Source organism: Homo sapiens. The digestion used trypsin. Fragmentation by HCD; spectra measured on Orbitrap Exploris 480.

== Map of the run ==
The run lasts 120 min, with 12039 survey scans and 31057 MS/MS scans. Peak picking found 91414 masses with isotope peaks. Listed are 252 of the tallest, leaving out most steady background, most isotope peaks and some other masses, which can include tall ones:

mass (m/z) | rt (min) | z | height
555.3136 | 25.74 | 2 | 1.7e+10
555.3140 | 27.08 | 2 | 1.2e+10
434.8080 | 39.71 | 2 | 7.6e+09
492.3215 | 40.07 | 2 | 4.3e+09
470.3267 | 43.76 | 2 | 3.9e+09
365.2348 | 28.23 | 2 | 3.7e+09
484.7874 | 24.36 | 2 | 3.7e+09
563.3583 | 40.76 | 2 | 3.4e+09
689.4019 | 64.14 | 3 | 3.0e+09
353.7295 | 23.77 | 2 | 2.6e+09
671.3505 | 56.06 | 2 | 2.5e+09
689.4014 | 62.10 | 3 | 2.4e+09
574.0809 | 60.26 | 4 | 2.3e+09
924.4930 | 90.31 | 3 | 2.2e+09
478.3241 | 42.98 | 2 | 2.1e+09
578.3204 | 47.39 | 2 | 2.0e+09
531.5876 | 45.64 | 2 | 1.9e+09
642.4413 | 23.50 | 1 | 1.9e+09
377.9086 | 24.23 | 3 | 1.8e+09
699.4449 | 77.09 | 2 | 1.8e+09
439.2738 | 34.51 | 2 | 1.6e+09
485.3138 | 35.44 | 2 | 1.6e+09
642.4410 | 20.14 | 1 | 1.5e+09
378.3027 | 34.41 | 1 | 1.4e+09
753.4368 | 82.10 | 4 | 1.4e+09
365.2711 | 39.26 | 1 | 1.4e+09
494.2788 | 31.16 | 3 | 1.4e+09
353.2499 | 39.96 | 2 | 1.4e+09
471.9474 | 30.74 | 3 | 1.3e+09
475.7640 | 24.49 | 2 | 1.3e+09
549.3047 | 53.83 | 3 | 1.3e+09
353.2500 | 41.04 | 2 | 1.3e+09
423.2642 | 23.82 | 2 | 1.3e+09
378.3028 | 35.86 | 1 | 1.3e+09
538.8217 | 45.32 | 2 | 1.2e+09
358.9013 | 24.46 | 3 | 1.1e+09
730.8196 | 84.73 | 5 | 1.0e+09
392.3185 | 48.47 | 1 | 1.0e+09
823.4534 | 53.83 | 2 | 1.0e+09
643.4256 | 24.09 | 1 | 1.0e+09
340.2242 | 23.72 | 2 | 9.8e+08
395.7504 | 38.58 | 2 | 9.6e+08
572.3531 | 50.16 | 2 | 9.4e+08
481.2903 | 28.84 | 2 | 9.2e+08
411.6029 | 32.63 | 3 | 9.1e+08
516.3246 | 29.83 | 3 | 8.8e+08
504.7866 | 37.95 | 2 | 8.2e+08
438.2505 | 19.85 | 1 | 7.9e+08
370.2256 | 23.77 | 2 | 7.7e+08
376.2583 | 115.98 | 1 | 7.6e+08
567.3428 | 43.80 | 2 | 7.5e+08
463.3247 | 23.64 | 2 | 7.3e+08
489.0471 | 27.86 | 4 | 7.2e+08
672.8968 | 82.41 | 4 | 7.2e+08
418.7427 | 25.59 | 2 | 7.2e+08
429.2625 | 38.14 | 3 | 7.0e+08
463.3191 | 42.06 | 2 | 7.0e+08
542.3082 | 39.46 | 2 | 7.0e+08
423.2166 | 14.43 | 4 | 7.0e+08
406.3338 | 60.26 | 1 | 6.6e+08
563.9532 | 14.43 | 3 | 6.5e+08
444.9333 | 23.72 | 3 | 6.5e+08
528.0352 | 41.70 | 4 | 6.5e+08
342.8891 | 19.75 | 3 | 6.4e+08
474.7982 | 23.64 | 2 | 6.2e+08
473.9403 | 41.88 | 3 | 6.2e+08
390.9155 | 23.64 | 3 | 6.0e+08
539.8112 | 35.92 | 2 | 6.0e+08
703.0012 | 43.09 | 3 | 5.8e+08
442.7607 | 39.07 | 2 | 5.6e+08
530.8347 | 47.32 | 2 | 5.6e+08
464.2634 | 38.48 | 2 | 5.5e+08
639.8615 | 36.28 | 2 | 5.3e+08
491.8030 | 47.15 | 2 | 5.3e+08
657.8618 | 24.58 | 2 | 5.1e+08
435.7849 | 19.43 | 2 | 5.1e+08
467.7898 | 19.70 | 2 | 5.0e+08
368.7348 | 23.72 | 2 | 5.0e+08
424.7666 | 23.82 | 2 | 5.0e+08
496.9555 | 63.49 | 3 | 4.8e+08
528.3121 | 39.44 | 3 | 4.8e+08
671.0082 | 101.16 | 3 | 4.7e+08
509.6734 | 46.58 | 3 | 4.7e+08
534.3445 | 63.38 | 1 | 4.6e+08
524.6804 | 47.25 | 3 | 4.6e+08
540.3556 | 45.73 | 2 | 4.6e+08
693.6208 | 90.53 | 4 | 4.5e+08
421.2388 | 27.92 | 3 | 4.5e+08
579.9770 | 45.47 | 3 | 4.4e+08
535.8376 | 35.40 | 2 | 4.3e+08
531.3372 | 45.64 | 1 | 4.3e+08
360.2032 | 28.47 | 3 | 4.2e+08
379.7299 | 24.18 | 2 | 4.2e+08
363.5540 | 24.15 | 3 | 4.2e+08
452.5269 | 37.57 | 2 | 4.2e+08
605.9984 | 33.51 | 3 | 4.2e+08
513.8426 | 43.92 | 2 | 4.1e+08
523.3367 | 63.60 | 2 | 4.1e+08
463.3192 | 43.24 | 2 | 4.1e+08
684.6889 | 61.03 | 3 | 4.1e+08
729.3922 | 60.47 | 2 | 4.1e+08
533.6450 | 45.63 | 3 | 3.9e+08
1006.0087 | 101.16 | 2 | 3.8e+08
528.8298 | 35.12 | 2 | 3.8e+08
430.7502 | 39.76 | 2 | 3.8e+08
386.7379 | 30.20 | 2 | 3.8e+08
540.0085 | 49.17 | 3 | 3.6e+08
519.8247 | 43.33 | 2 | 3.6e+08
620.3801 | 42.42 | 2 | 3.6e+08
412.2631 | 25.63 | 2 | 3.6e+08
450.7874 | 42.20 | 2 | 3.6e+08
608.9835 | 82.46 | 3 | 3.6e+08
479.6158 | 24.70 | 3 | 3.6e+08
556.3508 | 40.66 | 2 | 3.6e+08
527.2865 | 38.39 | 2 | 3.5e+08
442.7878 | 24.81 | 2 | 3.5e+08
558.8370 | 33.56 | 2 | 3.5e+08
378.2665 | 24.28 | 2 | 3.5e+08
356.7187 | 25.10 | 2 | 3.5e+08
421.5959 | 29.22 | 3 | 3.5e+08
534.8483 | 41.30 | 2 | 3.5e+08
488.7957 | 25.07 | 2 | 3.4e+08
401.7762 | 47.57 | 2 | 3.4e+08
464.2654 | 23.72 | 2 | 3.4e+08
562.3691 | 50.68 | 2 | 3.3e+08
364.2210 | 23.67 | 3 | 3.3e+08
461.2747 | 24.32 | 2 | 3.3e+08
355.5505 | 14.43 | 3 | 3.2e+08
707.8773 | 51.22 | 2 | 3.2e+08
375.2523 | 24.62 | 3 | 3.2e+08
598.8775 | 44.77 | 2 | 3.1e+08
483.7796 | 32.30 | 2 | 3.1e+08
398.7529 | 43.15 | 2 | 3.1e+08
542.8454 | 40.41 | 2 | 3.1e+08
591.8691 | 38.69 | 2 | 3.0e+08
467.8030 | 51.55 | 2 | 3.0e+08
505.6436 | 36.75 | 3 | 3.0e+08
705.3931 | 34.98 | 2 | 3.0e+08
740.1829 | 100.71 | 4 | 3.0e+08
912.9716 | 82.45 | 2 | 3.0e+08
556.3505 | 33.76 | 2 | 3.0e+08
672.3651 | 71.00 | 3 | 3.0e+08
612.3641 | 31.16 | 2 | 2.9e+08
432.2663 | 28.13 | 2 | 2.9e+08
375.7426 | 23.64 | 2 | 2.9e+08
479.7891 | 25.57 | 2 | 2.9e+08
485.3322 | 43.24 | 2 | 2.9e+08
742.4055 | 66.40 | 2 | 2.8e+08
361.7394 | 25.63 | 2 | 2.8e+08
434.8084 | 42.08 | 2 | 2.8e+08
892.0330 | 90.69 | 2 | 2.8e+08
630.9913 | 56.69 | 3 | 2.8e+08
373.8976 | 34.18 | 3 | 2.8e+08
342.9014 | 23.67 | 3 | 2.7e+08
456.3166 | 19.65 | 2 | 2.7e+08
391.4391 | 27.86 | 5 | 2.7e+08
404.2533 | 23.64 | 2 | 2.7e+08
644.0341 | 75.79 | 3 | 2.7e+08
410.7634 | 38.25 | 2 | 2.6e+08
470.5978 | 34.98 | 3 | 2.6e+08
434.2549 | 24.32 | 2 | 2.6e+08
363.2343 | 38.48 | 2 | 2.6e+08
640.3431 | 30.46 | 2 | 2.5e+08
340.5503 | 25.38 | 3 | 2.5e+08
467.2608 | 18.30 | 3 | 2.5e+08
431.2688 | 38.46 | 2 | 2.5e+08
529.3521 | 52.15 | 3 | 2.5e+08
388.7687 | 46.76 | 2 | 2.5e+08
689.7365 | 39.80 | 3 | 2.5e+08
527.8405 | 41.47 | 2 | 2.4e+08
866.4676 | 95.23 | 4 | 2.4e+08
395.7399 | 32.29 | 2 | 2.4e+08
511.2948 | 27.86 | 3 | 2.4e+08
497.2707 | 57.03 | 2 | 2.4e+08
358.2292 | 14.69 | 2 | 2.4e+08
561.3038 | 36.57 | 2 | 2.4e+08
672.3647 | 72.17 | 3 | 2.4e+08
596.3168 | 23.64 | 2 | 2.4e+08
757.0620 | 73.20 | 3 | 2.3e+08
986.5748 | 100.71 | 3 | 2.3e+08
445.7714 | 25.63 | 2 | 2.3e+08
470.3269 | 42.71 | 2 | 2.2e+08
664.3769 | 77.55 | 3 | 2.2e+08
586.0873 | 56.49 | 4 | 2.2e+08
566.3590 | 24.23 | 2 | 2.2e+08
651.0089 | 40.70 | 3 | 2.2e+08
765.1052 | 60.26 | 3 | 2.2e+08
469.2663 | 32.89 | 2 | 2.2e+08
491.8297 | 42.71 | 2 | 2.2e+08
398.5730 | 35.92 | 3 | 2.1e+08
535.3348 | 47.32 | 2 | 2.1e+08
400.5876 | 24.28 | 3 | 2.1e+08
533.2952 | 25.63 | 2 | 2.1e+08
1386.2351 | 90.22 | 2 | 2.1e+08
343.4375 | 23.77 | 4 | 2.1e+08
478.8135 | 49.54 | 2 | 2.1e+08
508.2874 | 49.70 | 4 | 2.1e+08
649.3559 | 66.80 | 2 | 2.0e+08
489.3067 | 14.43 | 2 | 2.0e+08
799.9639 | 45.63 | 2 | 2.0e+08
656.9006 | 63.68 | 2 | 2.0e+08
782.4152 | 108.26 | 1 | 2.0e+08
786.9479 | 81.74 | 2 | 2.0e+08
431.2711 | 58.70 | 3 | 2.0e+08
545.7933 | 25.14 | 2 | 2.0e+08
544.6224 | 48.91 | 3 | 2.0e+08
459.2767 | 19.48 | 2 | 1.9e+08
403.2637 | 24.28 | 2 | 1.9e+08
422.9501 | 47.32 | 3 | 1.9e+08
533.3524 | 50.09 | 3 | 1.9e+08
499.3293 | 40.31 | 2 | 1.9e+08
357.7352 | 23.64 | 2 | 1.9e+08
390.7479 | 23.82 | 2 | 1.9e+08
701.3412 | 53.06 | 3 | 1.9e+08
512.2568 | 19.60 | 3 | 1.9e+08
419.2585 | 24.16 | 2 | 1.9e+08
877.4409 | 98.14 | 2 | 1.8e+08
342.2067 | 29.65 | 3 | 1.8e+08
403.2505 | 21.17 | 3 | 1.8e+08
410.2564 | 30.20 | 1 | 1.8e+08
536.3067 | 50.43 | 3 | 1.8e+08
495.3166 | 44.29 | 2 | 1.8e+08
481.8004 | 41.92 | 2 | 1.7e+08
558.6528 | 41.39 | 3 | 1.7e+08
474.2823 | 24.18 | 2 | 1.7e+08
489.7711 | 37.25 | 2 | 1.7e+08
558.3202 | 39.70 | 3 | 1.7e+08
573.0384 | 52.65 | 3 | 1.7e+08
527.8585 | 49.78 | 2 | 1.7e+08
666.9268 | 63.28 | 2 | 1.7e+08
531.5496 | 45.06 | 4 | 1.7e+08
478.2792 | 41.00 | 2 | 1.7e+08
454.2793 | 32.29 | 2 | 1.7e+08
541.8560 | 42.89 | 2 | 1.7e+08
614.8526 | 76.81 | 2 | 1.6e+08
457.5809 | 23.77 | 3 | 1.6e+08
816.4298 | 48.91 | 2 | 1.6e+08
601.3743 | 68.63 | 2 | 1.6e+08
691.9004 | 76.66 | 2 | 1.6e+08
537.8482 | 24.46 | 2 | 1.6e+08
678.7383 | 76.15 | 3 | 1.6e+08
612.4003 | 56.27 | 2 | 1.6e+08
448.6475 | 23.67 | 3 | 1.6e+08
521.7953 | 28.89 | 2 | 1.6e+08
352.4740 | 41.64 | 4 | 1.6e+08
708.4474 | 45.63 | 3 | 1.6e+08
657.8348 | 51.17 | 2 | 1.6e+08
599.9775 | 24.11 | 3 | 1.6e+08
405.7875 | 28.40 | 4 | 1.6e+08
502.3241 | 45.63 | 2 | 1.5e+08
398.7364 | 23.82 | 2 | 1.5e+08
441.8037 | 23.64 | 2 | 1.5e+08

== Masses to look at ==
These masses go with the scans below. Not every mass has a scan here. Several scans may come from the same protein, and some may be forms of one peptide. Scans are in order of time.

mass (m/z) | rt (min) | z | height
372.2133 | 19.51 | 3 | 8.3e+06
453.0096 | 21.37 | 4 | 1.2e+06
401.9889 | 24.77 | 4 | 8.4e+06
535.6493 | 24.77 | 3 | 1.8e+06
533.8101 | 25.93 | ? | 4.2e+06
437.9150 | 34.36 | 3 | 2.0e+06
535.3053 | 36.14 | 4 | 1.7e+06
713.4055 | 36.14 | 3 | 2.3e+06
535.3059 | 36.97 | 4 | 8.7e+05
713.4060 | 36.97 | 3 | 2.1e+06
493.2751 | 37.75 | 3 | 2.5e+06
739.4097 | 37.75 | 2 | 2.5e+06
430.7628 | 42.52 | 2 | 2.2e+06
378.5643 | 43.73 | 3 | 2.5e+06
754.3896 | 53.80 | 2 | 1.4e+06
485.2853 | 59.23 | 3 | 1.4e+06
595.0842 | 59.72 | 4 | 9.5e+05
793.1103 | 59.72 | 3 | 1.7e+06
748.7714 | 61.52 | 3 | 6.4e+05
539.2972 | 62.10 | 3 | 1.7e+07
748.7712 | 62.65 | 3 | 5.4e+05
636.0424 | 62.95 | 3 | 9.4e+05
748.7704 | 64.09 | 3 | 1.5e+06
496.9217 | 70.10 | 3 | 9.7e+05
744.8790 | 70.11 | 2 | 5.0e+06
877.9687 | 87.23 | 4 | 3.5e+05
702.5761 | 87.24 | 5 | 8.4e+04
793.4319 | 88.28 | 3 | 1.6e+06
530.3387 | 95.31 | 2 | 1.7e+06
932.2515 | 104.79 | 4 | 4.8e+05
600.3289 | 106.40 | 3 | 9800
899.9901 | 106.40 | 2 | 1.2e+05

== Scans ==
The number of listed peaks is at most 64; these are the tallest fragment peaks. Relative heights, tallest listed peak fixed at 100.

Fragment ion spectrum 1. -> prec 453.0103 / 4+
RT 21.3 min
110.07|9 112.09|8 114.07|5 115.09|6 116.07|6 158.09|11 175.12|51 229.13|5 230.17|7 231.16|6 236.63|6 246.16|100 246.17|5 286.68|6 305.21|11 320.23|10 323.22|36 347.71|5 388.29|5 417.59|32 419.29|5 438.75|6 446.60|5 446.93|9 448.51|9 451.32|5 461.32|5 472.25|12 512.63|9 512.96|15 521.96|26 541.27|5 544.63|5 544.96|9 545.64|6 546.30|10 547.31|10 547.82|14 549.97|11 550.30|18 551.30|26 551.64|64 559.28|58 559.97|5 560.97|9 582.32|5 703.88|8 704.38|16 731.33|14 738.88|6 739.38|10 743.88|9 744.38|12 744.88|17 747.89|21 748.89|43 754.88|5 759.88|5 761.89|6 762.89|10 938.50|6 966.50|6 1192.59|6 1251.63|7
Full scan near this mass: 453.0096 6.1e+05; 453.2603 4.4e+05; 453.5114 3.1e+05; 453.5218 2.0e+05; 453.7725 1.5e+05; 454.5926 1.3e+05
Identified fragments: [(175.12, "y1"), (246.16, "y2"), (472.25, "y4"), (236.63, "y4++"), (559.28, "y5"), (731.33, "y7"), (582.32, "y8++"), (461.32, "b1"), (231.16, "b1++"), (417.59, "b6+++"), (446.60, "b7+++"), (521.96, "b9+++"), (545.64, "b10+++"), (158.09, "y1-NH3"), (229.13, "y2-NH3"), (541.27, "y5-H2O"), (286.68, "b2-NH3++"), (448.51, "prec-H2O++++"), (112.09, "imm. R-NH3"), (305.21, "intact tag")]
Matches:
  [+304.2071]-RQGK[+304.2071]GDSPEAR (0.99)
Protein: Vinculin (VCL, P18206)

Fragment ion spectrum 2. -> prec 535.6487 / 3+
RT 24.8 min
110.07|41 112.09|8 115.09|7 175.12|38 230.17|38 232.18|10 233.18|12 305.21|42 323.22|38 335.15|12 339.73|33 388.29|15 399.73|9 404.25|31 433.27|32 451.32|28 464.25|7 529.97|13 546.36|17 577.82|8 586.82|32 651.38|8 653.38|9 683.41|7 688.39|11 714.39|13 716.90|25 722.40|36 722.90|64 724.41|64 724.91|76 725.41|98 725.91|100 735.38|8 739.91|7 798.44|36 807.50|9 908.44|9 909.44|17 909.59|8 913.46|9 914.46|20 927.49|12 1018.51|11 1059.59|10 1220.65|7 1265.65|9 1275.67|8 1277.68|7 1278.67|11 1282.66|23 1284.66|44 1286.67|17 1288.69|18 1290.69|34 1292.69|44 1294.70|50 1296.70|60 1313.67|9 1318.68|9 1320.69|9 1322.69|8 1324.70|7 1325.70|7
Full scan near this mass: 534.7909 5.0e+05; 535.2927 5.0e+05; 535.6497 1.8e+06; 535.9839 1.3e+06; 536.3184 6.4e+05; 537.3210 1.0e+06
Identified fragments: [(451.32, "y1"), (339.73, "y3++"), (807.50, "y4"), (404.25, "y4++"), (1059.59, "y6"), (433.27, "b1"), (546.36, "b2"), (683.41, "b3"), (798.44, "b4"), (399.73, "b4++"), (927.49, "b5"), (464.25, "b5++"), (577.82, "b7++"), (529.97, "prec-NH3+++"), (110.07, "imm. H"), (112.09, "imm. R-NH3"), (305.21, "intact tag")]
Matches:
  [+304.2071]-QLHDEARK[+304.2071] (0.99)
Protein: Vinculin (VCL, P18206)

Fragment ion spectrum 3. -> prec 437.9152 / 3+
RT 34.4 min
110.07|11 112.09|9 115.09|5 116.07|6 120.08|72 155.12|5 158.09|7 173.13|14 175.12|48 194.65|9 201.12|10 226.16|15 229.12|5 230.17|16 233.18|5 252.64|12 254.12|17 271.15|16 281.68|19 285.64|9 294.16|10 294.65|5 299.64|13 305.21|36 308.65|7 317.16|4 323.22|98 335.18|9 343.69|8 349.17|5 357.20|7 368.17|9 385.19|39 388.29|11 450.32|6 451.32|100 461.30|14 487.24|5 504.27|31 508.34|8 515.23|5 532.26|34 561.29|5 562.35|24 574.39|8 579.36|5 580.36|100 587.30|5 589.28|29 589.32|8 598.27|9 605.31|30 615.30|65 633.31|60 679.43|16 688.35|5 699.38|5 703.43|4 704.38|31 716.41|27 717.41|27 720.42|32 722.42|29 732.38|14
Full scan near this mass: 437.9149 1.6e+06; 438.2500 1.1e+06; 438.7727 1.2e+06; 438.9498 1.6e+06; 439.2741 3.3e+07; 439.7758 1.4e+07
Identified fragments: [(451.32, "y1"), (226.16, "y1++"), (580.36, "y2"), (679.43, "y3"), (271.15, "b2"), (385.19, "b3"), (532.26, "b4"), (633.31, "b5"), (317.16, "b5++"), (732.38, "b6"), (562.35, "y2-H2O"), (281.68, "y2-H2O++"), (254.12, "b2-NH3"), (368.17, "b3-NH3"), (515.23, "b4-NH3"), (615.30, "b5-H2O"), (308.65, "b5-NH3++"), (357.20, "a3"), (504.27, "a4"), (605.31, "a5"), (704.38, "a6"), (173.13, "internal-TV-CO"), (201.12, "internal-TV"), (229.12, "internal-VE"), (112.09, "imm. R-NH3"), (120.08, "imm. F"), (305.21, "intact tag")]
Matches:
  NRNFTVEK[+304.2071] (0.99)
Protein: Vinculin (VCL, P18206)

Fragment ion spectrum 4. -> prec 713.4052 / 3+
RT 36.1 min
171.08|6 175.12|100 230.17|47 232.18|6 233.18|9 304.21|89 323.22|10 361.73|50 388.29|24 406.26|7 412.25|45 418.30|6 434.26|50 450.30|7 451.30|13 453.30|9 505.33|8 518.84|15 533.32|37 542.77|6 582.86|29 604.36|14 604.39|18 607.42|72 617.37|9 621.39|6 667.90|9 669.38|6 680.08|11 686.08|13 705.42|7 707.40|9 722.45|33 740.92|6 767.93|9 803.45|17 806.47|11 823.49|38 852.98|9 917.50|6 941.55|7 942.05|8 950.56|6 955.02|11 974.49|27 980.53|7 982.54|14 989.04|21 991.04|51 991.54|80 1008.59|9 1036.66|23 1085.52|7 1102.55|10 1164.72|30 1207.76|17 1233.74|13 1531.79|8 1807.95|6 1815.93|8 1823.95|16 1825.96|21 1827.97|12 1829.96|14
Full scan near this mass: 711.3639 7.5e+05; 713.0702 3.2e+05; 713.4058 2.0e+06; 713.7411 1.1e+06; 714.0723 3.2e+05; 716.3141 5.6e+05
Identified fragments: [(175.12, "y1"), (607.42, "y2"), (304.21, "y2++"), (722.45, "y3"), (361.73, "y3++"), (823.49, "y4"), (412.25, "y4++"), (974.49, "y5"), (1102.55, "y6"), (767.93, "y7++"), (803.45, "y8++"), (852.98, "y9++"), (434.26, "b1"), (533.32, "b2"), (604.36, "b3"), (1036.66, "b4"), (518.84, "b4++"), (1164.72, "b5"), (582.86, "b5++"), (1531.79, "b8"), (705.42, "y3-NH3"), (806.47, "y4-NH3"), (1085.52, "y6-NH3"), (542.77, "y6-H2O++"), (406.26, "a1"), (505.33, "a2"), (707.40, "prec-H2O+++")]
Matches:
  [+304.2071]-EVAK[+304.2071]QC[+47.9847]TDK[+304.2071]R (0.90)
Protein: Vinculin (VCL, P18206)

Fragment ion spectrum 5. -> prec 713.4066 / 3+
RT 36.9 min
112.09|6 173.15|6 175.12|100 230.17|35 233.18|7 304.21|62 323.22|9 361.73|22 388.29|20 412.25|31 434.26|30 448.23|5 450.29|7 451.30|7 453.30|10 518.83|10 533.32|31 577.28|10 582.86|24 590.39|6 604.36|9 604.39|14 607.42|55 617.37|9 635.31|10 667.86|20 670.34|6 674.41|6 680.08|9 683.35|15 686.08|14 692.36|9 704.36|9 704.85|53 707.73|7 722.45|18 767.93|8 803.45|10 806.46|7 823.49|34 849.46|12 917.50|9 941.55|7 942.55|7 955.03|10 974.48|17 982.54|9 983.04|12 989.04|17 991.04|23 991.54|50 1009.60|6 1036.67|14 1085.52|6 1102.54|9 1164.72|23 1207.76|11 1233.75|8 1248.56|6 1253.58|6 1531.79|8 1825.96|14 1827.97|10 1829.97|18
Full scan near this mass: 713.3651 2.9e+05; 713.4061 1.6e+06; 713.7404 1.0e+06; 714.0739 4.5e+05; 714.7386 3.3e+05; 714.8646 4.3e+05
Same precursor as scan 4. Shared peaks include that scan's y3, y3++, y4, y4++, y5, y6, y7++ and y8++.
Identified fragments: [(175.12, "y1"), (607.42, "y2"), (304.21, "y2++"), (722.45, "y3"), (361.73, "y3++"), (823.49, "y4"), (412.25, "y4++"), (974.48, "y5"), (1102.54, "y6"), (767.93, "y7++"), (803.45, "y8++"), (434.26, "b1"), (533.32, "b2"), (604.36, "b3"), (1036.67, "b4"), (518.83, "b4++"), (1164.72, "b5"), (582.86, "b5++"), (1531.79, "b8"), (590.39, "y2-NH3"), (806.46, "y4-NH3"), (1085.52, "y6-NH3"), (707.73, "prec-NH3+++"), (112.09, "imm. R-NH3")]
Matches:
  [+304.2071]-EVAK[+304.2071]QC[+47.9847]TDK[+304.2071]R (0.90)
Protein: Vinculin (VCL, P18206)

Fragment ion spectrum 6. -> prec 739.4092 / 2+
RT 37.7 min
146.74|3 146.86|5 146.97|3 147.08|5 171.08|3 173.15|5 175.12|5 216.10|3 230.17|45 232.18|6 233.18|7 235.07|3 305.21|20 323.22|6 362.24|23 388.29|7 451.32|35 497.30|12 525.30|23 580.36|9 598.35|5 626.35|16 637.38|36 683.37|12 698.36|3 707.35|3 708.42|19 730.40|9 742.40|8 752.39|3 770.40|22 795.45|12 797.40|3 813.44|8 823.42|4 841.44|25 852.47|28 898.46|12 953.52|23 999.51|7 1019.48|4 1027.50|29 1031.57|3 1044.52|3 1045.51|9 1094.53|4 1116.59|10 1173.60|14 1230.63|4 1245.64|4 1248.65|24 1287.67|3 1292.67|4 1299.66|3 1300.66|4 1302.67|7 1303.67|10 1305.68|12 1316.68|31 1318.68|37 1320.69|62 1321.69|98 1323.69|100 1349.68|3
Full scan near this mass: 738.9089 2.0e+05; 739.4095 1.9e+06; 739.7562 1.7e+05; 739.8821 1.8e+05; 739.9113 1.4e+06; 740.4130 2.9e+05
Identified fragments: [(451.32, "y1"), (580.36, "y2"), (637.38, "y3"), (708.42, "y4"), (795.45, "y5"), (852.47, "y6"), (953.52, "y7"), (1116.59, "y8"), (362.24, "b1"), (525.30, "b2"), (626.35, "b3"), (683.37, "b4"), (770.40, "b5"), (841.44, "b6"), (898.46, "b7"), (1027.50, "b8"), (752.39, "b5-H2O"), (823.42, "b6-H2O"), (497.30, "a2"), (598.35, "a3"), (742.40, "a5"), (813.44, "a6"), (999.51, "a8"), (730.40, "prec-H2O++"), (216.10, "internal-GSA"), (305.21, "intact tag")]
Matches:
  [+304.2071]-GYTGSAGEK[+304.2071] (0.99)
Protein: Collagen alpha-1(XVI) chain (COL16A1, Q07092)

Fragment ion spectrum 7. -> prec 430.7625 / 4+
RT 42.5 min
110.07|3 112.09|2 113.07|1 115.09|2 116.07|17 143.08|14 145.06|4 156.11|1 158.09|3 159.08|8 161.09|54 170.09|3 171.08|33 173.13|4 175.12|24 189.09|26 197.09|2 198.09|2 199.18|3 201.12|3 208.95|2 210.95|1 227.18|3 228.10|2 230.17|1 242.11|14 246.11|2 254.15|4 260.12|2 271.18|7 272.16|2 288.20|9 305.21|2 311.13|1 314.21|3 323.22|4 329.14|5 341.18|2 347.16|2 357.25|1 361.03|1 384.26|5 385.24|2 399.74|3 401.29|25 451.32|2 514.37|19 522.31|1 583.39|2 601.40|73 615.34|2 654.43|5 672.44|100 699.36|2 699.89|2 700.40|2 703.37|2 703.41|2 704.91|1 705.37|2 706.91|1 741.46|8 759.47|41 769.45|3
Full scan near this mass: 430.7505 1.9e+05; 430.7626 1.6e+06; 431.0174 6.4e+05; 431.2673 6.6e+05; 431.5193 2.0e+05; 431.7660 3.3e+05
Identified fragments: none
Matches: no confident match

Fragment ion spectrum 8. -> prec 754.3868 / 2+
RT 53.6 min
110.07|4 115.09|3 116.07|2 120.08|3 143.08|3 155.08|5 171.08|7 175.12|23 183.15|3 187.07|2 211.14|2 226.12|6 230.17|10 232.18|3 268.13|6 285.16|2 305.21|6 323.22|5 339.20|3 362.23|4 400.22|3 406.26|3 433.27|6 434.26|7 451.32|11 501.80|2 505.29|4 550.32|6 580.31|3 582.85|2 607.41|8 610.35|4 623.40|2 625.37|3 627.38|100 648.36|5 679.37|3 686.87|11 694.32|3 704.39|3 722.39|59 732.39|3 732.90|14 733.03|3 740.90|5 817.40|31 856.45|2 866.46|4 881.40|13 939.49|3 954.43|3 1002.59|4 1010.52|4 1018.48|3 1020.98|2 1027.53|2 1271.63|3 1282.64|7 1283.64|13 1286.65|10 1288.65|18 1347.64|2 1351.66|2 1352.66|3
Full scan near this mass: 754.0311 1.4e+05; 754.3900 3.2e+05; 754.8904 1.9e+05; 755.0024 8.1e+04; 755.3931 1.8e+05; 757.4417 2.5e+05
Identified fragments: [(175.12, "y1"), (627.38, "y5"), (856.45, "y7"), (434.26, "b1"), (505.29, "b2"), (881.40, "b5"), (400.22, "y3-NH3"), (610.35, "y5-NH3"), (939.49, "y8-CH4SO"), (1010.52, "y9-CH4SO"), (817.40, "b5-CH4SO"), (1027.53, "b7-CH4SO"), (406.26, "a1"), (722.39, "prec-CH4SO++"), (305.21, "intact tag")]
Matches:
  [+304.2071]-EAM[+15.9949]NDPLLER (0.35)
Protein: ATP-dependent RNA helicase DHX15 (DHX15, O43143), if the peptide is right

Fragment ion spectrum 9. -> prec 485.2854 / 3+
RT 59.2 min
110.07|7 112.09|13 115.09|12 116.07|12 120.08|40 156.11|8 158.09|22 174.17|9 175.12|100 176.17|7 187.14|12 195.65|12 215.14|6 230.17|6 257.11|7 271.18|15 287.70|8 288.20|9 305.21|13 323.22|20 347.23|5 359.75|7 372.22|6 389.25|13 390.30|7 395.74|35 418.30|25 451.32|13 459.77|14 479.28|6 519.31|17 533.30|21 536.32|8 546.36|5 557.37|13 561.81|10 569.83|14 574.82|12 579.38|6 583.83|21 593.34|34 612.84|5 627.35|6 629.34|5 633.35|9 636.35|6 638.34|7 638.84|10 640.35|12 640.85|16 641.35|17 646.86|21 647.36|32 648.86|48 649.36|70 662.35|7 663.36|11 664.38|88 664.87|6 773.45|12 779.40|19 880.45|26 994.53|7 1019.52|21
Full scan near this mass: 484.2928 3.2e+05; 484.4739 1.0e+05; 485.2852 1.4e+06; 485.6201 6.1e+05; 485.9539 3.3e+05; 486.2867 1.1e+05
Identified fragments: [(175.12, "y1"), (288.20, "y2"), (389.25, "y3"), (536.32, "y4"), (593.34, "y5"), (664.38, "y6"), (779.40, "y7"), (880.45, "y8"), (418.30, "b1"), (287.70, "b2++"), (395.74, "b4++"), (459.77, "b6++"), (533.30, "b7++"), (583.83, "b8++"), (158.09, "y1-NH3"), (271.18, "y2-NH3"), (372.22, "y3-NH3"), (1019.52, "y9-NH3"), (557.37, "b2-NH3"), (773.45, "b4-NH3"), (574.82, "b8-H2O++"), (390.30, "a1"), (479.28, "prec-H2O+++"), (187.14, "internal-TL-CO"), (215.14, "internal-TL"), (112.09, "imm. R-NH3"), (120.08, "imm. F"), (305.21, "intact tag")]
Matches:
  [+304.2071]-IRTDAGFTLR (0.99)
Protein: Vinculin (VCL, P18206)

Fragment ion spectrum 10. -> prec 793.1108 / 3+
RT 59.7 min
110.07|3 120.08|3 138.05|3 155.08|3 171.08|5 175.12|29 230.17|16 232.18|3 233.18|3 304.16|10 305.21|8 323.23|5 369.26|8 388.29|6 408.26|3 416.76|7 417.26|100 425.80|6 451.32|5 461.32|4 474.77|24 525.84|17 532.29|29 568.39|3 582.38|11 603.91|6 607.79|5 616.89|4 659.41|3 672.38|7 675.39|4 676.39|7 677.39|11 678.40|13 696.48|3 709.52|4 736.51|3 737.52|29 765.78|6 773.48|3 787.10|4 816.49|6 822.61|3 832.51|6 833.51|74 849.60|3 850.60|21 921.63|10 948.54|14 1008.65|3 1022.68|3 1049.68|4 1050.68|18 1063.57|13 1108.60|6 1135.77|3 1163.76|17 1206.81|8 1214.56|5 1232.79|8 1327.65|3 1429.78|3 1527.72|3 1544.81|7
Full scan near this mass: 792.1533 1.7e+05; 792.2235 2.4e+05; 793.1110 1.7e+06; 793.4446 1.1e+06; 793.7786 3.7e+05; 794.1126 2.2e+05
Identified fragments: [(175.12, "y1"), (304.16, "y2"), (833.51, "y4"), (417.26, "y4++"), (948.54, "y5"), (474.77, "y5++"), (1063.57, "y6"), (532.29, "y6++"), (1214.56, "y7"), (607.79, "y7++"), (1327.65, "y8"), (1527.72, "y10"), (737.52, "b1"), (369.26, "b1++"), (850.60, "b2"), (425.80, "b2++"), (921.63, "b3"), (461.32, "b3++"), (1050.68, "b4"), (525.84, "b4++"), (1163.76, "b5"), (582.38, "b5++"), (1429.78, "b7"), (1544.81, "b8"), (816.49, "y4-NH3"), (408.26, "y4-H2O++"), (709.52, "a1"), (822.61, "a2"), (1022.68, "a4"), (1135.77, "a5"), (787.10, "prec-H2O+++"), (659.41, "internal-PK[+304.2071]E"), (305.21, "intact tag")]
Matches:
  [+304.2071]-K[+304.2071]IAELC[+47.9847]DDPK[+304.2071]ER (0.90)
Protein: Vinculin (VCL, P18206)

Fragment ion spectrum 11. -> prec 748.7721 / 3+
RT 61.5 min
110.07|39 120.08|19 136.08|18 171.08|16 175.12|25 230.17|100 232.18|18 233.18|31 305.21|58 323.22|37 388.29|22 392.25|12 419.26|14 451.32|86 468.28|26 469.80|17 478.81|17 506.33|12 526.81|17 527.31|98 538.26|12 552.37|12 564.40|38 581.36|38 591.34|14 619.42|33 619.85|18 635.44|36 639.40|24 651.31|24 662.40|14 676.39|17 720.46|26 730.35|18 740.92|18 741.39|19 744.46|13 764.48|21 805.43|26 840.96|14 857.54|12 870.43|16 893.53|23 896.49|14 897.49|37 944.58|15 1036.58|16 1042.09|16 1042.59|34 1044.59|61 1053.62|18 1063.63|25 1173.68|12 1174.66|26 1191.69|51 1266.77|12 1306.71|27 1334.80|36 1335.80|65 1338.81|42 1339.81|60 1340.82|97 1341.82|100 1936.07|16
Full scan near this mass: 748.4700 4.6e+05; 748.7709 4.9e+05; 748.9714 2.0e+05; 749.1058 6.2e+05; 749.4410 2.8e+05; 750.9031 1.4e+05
Identified fragments: [(451.32, "y1"), (564.40, "y2"), (635.44, "y3"), (764.48, "y4"), (893.53, "y5"), (1063.63, "y7"), (1191.69, "y8"), (1306.71, "y9"), (419.26, "b1"), (469.80, "b3++"), (1053.62, "b4"), (527.31, "b4++"), (591.34, "b5++"), (619.85, "b6++"), (676.39, "b7++"), (740.92, "b8++"), (805.43, "b9++"), (840.96, "b10++"), (897.49, "b11++"), (1173.68, "y8-H2O"), (1174.66, "y8-NH3"), (1036.58, "b4-NH3"), (305.21, "intact tag")]
Matches:
  [+304.2071]-NSK[+304.2071]N[+0.9840]QGIEEALK[+304.2071] (0.99)
Protein: Vinculin (VCL, P18206)

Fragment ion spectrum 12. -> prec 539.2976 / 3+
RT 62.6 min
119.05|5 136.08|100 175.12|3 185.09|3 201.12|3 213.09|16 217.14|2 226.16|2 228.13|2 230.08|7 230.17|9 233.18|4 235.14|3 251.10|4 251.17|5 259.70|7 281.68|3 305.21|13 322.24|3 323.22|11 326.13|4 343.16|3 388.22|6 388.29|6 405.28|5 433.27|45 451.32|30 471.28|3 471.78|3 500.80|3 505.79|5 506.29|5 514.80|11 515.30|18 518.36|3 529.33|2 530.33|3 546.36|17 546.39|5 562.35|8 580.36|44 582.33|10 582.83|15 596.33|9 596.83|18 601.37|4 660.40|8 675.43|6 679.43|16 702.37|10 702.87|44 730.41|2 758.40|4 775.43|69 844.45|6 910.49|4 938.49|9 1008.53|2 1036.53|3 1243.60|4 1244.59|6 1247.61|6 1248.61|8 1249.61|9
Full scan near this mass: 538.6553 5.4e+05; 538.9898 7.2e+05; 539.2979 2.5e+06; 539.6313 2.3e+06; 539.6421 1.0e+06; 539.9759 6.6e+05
Identified fragments: none
Matches: unknown

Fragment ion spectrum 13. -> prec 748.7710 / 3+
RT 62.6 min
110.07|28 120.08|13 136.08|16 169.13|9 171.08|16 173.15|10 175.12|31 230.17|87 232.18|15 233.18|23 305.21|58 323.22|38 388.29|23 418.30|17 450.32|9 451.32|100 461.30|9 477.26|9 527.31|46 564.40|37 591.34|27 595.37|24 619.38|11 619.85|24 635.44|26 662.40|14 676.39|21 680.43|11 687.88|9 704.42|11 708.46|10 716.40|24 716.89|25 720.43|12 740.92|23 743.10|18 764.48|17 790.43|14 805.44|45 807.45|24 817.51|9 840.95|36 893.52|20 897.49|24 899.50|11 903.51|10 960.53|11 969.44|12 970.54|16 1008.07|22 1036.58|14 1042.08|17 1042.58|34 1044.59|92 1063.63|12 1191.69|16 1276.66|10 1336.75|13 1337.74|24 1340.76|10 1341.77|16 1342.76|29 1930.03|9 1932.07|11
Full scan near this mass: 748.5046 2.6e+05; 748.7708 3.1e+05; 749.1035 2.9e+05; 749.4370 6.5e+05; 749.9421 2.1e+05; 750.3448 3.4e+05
The same precursor as scan 11. Recurring here: that scan's b11++, y1, y2, y3, y4, y5, y7 and y8.
Identified fragments: [(451.32, "y1"), (564.40, "y2"), (635.44, "y3"), (764.48, "y4"), (893.52, "y5"), (1063.63, "y7"), (1191.69, "y8"), (527.31, "b4++"), (591.34, "b5++"), (619.85, "b6++"), (676.39, "b7++"), (740.92, "b8++"), (805.44, "b9++"), (840.95, "b10++"), (897.49, "b11++"), (1036.58, "b4-NH3"), (743.10, "prec-NH3+++"), (305.21, "intact tag")]
Matches:
  [+304.2071]-NSK[+304.2071]N[+0.9840]QGIEEALK[+304.2071] (0.80)
  [+304.2071]-N[+0.9840]SK[+304.2071]NQGIEEALK[+304.2071] (0.20)
The fragments leave the site open.
Protein: Vinculin (VCL, P18206)

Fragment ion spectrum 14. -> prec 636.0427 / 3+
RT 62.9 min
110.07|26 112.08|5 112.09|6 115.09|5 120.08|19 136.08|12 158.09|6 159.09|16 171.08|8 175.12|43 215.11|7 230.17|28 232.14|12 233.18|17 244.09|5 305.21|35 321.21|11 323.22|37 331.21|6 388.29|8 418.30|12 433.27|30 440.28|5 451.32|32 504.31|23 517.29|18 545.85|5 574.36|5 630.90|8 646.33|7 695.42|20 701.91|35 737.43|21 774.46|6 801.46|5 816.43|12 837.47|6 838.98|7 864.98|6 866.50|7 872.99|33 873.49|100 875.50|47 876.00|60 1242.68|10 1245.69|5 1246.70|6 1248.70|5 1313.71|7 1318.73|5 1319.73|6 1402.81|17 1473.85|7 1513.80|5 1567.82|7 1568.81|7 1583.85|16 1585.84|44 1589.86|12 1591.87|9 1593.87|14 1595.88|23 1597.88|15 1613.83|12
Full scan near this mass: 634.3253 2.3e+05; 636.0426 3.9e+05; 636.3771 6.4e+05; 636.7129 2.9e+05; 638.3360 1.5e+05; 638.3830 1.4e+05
Identified fragments: [(175.12, "y1"), (232.14, "y2"), (331.21, "y3"), (517.29, "y4"), (646.33, "y5"), (816.43, "y7"), (1402.81, "y10"), (701.91, "y10++"), (1473.85, "y11"), (737.43, "y11++"), (433.27, "b1"), (504.31, "b2"), (545.85, "b5++"), (574.36, "b6++"), (630.90, "b7++"), (695.42, "b8++"), (866.50, "b11++"), (158.09, "y1-NH3"), (215.11, "y2-NH3"), (112.09, "imm. R-NH3"), (159.09, "imm. W"), (305.21, "intact tag")]
Matches:
  [+304.2071]-QAPGK[+304.2071]GLEWVGR (0.99)
Protein: Immunoglobulin heavy variable 3-72 (IGHV3-72, A0A0B4J1Y9) (or a close relative)

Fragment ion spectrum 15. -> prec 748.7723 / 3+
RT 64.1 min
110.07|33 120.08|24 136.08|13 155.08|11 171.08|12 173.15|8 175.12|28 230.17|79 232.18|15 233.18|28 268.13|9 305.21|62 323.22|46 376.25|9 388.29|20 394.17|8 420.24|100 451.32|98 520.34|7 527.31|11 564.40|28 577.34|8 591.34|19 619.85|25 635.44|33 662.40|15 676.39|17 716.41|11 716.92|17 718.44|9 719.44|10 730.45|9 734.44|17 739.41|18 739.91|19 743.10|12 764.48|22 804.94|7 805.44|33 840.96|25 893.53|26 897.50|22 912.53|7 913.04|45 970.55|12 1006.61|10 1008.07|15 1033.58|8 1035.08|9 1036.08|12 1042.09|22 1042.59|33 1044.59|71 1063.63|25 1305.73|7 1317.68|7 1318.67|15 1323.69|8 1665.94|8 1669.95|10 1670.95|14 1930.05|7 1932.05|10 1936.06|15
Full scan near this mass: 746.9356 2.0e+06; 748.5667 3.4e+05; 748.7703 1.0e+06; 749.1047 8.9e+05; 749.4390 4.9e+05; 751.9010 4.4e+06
The same precursor as scan 11, but 3 min later. A modification may sit on another residue here, which would move the fragments between the two sites. The peaks in common include scan 11's b10++, b11++, y1, y2, y3, y4, y5 and y7.
Identified fragments: [(451.32, "y1"), (564.40, "y2"), (635.44, "y3"), (764.48, "y4"), (893.53, "y5"), (1006.61, "y6"), (1063.63, "y7"), (1305.73, "y9"), (913.04, "y11++"), (420.24, "b1"), (527.31, "b4++"), (591.34, "b5++"), (619.85, "b6++"), (676.39, "b7++"), (805.44, "b9++"), (840.96, "b10++"), (897.50, "b11++"), (743.10, "prec-NH3+++"), (520.34, "internal-SK[+304.2071]"), (305.21, "intact tag")]
Matches:
  [+304.2071]-N[+0.9840]SK[+304.2071]NQGIEEALK[+304.2071] (0.99)
Protein: Vinculin (VCL, P18206)

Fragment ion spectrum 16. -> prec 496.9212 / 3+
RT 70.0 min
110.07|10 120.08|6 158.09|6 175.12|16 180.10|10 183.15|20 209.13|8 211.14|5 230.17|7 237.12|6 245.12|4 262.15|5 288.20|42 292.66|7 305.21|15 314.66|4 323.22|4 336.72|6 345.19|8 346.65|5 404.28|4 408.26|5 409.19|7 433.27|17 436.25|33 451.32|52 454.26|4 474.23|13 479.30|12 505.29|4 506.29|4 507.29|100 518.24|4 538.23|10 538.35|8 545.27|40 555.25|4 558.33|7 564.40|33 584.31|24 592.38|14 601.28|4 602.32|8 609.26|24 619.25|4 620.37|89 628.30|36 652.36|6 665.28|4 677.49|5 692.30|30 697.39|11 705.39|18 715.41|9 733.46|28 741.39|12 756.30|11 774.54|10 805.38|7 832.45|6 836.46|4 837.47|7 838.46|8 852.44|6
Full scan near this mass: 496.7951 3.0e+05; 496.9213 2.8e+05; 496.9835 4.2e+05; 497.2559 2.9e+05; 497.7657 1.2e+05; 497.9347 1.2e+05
Identified fragments: [(175.12, "y1"), (262.15, "y2"), (409.19, "y3"), (538.23, "y4"), (609.26, "y5"), (756.30, "y6"), (436.25, "b1"), (507.29, "b2"), (620.37, "b3"), (733.46, "b4"), (158.09, "y1-NH3"), (245.12, "y2-NH3"), (345.19, "y3-CH4SO"), (474.23, "y4-CH4SO"), (545.27, "y5-CH4SO"), (692.30, "y6-CH4SO"), (805.38, "y7-CH4SO"), (408.26, "a1"), (479.30, "a2"), (592.38, "a3"), (305.21, "intact tag")]
Matches:
  [+304.2071]-MALLM[+15.9949]AEM[+15.9949]SR (0.99)
Protein: Vinculin (VCL, P18206)

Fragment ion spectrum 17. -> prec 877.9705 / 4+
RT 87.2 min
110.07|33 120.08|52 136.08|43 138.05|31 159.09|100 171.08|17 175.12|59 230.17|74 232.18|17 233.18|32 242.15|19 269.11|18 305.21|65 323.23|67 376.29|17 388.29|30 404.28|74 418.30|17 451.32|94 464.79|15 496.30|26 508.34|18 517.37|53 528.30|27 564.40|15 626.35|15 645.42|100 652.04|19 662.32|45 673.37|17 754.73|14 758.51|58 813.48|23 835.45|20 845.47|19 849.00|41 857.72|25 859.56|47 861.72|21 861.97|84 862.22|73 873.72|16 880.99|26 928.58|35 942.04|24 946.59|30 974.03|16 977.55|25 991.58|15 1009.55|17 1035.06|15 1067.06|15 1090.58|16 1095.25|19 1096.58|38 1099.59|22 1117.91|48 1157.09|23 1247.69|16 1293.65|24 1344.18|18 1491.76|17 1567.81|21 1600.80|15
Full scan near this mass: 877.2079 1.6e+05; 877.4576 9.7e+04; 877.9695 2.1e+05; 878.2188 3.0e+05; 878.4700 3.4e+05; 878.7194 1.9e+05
Identified fragments: [(175.12, "y1"), (528.30, "y6++"), (845.47, "y9++"), (880.99, "y10++"), (974.03, "y11++"), (1009.55, "y12++"), (673.37, "y12+++"), (1067.06, "y13++"), (754.73, "y14+++"), (404.28, "b1"), (517.37, "b2"), (645.42, "b3"), (758.51, "b4"), (859.56, "b5"), (946.59, "b6"), (1247.69, "b8"), (1491.76, "b10"), (991.58, "y6-CH4SO"), (496.30, "y6-CH4SO++"), (813.48, "y9-CH4SO++"), (849.00, "y10-CH4SO++"), (942.04, "y11-CH4SO++"), (977.55, "y12-CH4SO++"), (1035.06, "y13-CH4SO++"), (928.58, "b6-H2O"), (376.29, "a1"), (861.97, "prec-CH4SO++++"), (873.72, "prec-NH3++++"), (159.09, "imm. W"), (305.21, "intact tag"), (862.22, "prec-CH4SO++++ isotope")]
Matches:
  [+304.2071]-VLQLTSWDEDAWASK[+304.2071]DTEAM[+15.9949]K[+304.2071]R (0.99)
Protein: Vinculin (VCL, P18206)

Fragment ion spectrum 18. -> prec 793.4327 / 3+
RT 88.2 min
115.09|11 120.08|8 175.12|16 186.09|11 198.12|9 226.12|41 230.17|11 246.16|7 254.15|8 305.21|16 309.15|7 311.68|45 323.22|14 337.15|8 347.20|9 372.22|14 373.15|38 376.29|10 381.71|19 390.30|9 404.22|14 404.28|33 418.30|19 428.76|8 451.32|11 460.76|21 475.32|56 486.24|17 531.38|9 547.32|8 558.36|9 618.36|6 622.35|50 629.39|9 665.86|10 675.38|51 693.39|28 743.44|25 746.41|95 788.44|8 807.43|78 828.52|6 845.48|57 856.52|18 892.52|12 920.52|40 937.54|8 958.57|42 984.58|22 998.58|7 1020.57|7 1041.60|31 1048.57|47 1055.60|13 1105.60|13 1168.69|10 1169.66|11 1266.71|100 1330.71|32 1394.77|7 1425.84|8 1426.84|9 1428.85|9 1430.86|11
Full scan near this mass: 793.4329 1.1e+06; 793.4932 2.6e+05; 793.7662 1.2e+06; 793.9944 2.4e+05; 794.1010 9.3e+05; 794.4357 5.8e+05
Identified fragments: [(175.12, "y1"), (246.16, "y2"), (547.32, "y5"), (618.36, "y6"), (675.38, "y7"), (746.41, "y8"), (845.48, "y9"), (958.57, "y10"), (1105.60, "y11"), (1330.71, "y13"), (665.86, "y13++"), (404.28, "b1"), (475.32, "b2"), (622.35, "b3"), (693.39, "b4"), (807.43, "b5"), (920.52, "b6"), (1048.57, "b7"), (1041.60, "y11-CH4SO"), (1169.66, "y12-CH4SO"), (1266.71, "y13-CH4SO"), (1394.77, "y14-CH4SO"), (558.36, "b3-CH4SO"), (629.39, "b4-CH4SO"), (743.44, "b5-CH4SO"), (856.52, "b6-CH4SO"), (984.58, "b7-CH4SO"), (376.29, "a1"), (892.52, "a6"), (1020.57, "a7"), (186.09, "internal-AN"), (198.12, "internal-QP-CO"), (226.12, "internal-QP"), (373.15, "internal-PQM[+15.9949]"), (486.24, "internal-PQM[+15.9949]L"), (305.21, "intact tag")]
Matches:
  [+304.2071]-VAM[+15.9949]ANIQPQM[+15.9949]LVAGATSIAR (0.99)
Protein: Vinculin (VCL, P18206)

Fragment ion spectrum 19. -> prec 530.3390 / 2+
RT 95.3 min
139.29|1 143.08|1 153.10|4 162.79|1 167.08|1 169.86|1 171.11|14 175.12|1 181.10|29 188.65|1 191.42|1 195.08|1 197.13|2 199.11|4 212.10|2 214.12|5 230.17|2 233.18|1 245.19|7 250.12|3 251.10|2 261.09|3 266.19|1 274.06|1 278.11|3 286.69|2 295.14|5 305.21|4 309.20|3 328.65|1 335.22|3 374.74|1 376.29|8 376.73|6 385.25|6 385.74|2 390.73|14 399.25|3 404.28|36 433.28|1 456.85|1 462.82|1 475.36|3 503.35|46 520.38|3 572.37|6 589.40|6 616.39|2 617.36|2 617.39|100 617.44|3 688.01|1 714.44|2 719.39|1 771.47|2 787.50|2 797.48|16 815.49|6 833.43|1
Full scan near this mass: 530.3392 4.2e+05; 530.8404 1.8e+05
Identified fragments: [(245.19, "y2"), (404.28, "b1"), (503.35, "b2"), (617.39, "b3"), (714.44, "b4"), (815.49, "b5"), (797.48, "b5-H2O"), (376.29, "a1"), (475.36, "a2"), (589.40, "a3"), (787.50, "a5"), (171.11, "internal-PT-CO"), (181.10, "internal-PT-H2O"), (199.11, "internal-PT"), (212.10, "internal-NP"), (214.12, "internal-VN"), (305.21, "intact tag")]
Matches:
  [+304.2071]-VVNPTLL (0.80)
Protein: Protein Z-dependent protease inhibitor (SERPINA10, Q9UK55), if the peptide is right

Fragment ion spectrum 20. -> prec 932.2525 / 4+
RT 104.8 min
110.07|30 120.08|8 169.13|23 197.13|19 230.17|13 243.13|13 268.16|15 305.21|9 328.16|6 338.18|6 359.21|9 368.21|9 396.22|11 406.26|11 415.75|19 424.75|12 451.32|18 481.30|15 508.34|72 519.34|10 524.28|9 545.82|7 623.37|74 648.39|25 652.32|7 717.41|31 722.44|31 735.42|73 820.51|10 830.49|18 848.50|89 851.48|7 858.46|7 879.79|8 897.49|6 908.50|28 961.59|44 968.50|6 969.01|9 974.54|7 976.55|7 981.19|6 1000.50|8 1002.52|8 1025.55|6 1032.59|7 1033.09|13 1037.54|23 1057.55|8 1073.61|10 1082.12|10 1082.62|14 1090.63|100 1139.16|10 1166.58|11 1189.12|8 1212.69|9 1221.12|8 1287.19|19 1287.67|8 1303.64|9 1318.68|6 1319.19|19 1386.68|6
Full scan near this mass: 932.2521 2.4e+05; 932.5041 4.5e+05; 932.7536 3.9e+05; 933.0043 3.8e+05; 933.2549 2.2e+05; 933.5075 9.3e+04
Identified fragments: [(451.32, "y1"), (508.34, "y2"), (623.37, "y3"), (722.44, "y4"), (851.48, "y5"), (908.50, "y6"), (1037.54, "y7"), (1166.58, "y8"), (1303.64, "y9"), (652.32, "y9++"), (1000.50, "y15++"), (1318.68, "y21++"), (406.26, "b1"), (519.34, "b2"), (648.39, "b3"), (735.42, "b4"), (848.50, "b5"), (961.59, "b6"), (1090.63, "b7"), (1032.59, "b16++"), (1082.12, "b17++"), (1386.68, "y10-CH4SO"), (968.50, "y15-CH4SO++"), (717.41, "b4-H2O"), (830.49, "b5-H2O"), (1073.61, "b17-NH3++"), (820.51, "a5"), (169.13, "internal-PV-CO"), (197.13, "internal-PV"), (243.13, "internal-IE"), (268.16, "internal-PVA"), (328.16, "internal-AQQ"), (338.18, "internal-ISH"), (396.22, "internal-PVAQ"), (524.28, "internal-PVAQQ"), (110.07, "imm. H"), (305.21, "intact tag"), (969.01, "y15-CH4SO++ isotope"), (1033.09, "b16++ isotope"), (1082.62, "b17++ isotope"), (1319.19, "y21++ isotope")]
Matches:
  [+304.2071]-TIESILEPVAQQISHLVIM[+15.9949]HEEGEVDGK[+304.2071] (0.99)
Protein: Vinculin (VCL, P18206)

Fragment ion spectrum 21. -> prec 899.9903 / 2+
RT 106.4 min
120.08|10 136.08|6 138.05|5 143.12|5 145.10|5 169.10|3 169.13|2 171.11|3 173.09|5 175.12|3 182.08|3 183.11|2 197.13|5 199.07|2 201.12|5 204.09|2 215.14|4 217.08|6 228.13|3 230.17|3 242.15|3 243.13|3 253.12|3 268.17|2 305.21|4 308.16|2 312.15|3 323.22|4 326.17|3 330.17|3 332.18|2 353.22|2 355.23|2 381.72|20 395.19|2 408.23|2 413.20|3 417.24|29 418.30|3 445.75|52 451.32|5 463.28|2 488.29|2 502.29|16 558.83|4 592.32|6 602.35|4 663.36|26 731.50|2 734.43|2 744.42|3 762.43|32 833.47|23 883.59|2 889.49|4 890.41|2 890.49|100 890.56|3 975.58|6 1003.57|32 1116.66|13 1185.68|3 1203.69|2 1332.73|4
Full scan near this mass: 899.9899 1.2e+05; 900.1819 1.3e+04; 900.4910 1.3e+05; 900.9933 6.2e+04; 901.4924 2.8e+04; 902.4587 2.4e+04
Identified fragments: [(182.08, "y1"), (253.12, "y2"), (463.28, "b2"), (592.32, "b3"), (663.36, "b4"), (762.43, "b5"), (833.47, "b6"), (890.49, "b7"), (1003.57, "b8"), (1116.66, "b9"), (1203.69, "b10"), (1332.73, "b11"), (744.42, "b5-H2O"), (1185.68, "b10-H2O"), (734.43, "a5"), (975.58, "a8"), (143.12, "internal-AV-CO"), (145.10, "internal-TA-CO"), (171.11, "internal-AV"), (173.09, "internal-TA"), (183.11, "internal-LS-H2O"), (197.13, "internal-IT-H2O"), (199.07, "internal-SE-H2O"), (201.12, "internal-LS"), (215.14, "internal-IT"), (217.08, "internal-SE"), (228.13, "internal-VAG"), (242.15, "internal-AVA"), (243.13, "internal-EI"), (312.15, "internal-LSE-H2O"), (330.17, "internal-LSE"), (355.23, "internal-AGIL"), (136.08, "imm. Y"), (305.21, "intact tag")]
Matches:
  [+304.2071]-GTEAVAGILSEITAY (0.99)
Protein: Protein Z-dependent protease inhibitor (SERPINA10, Q9UK55)

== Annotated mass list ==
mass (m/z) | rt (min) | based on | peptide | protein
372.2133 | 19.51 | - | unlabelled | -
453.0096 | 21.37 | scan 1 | [+304.2071]-RQGK[+304.2071]GDSPEAR | VCL
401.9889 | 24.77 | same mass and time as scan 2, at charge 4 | [+304.2071]-QLHDEARK[+304.2071] | VCL
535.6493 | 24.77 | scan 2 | [+304.2071]-QLHDEARK[+304.2071] | VCL
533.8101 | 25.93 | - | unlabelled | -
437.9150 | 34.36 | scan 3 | NRNFTVEK[+304.2071] | VCL
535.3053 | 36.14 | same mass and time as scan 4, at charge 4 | [+304.2071]-EVAK[+304.2071]QC[+47.9847]TDK[+304.2071]R | VCL
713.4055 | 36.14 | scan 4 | [+304.2071]-EVAK[+304.2071]QC[+47.9847]TDK[+304.2071]R | VCL
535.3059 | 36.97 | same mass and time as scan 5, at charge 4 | [+304.2071]-EVAK[+304.2071]QC[+47.9847]TDK[+304.2071]R | VCL
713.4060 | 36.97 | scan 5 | [+304.2071]-EVAK[+304.2071]QC[+47.9847]TDK[+304.2071]R | VCL
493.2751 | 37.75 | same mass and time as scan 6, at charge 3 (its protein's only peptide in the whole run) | [+304.2071]-GYTGSAGEK[+304.2071] | COL16A1 (rests on one peptide)
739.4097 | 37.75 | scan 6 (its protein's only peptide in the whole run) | [+304.2071]-GYTGSAGEK[+304.2071] | COL16A1 (rests on one peptide)
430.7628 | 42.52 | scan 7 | unlabelled | -
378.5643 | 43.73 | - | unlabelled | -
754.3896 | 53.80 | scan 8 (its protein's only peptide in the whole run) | [+304.2071]-EAM[+15.9949]NDPLLER (only a guess) | DHX15, if the peptide is right (rests on one peptide)
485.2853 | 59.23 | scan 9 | [+304.2071]-IRTDAGFTLR | VCL
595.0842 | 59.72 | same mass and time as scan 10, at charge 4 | [+304.2071]-K[+304.2071]IAELC[+47.9847]DDPK[+304.2071]ER | VCL
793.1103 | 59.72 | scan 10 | [+304.2071]-K[+304.2071]IAELC[+47.9847]DDPK[+304.2071]ER | VCL
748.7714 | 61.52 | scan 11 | [+304.2071]-NSK[+304.2071]N[+0.9840]QGIEEALK[+304.2071] | VCL
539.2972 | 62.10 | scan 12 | unlabelled | -
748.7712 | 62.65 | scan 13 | [+304.2071]-NSK[+304.2071]N[+0.9840]QGIEEALK[+304.2071] (site uncertain) | VCL
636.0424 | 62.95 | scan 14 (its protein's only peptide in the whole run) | [+304.2071]-QAPGK[+304.2071]GLEWVGR | IGHV3-72 (or a close relative) (rests on one peptide)
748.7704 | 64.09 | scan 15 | [+304.2071]-N[+0.9840]SK[+304.2071]NQGIEEALK[+304.2071] | VCL
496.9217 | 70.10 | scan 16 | [+304.2071]-MALLM[+15.9949]AEM[+15.9949]SR | VCL
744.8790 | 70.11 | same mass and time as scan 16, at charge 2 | [+304.2071]-MALLM[+15.9949]AEM[+15.9949]SR | VCL
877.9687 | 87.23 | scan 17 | [+304.2071]-VLQLTSWDEDAWASK[+304.2071]DTEAM[+15.9949]K[+304.2071]R | VCL
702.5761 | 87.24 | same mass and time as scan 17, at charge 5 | [+304.2071]-VLQLTSWDEDAWASK[+304.2071]DTEAM[+15.9949]K[+304.2071]R | VCL
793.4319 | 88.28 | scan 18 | [+304.2071]-VAM[+15.9949]ANIQPQM[+15.9949]LVAGATSIAR | VCL
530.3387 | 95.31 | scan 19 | [+304.2071]-VVNPTLL (uncertain) | SERPINA10, if the peptide is right
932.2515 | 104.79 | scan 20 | [+304.2071]-TIESILEPVAQQISHLVIM[+15.9949]HEEGEVDGK[+304.2071] | VCL
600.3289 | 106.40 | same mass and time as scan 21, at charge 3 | [+304.2071]-GTEAVAGILSEITAY | SERPINA10
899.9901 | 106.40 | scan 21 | [+304.2071]-GTEAVAGILSEITAY | SERPINA10

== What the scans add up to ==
- Scans 1, 2, 3, 4, 5, 9, 10, 11, 13, 15, 16, 17, 18 and 20: 11 peptides of Vinculin (VCL, P18206). These scans cover residues 8-35, 217-236, 247-268, 417-428, 450-460, 739-758, 904-911, 994-1003, 1035-1044 and 1116-1125 of its 1134 residues.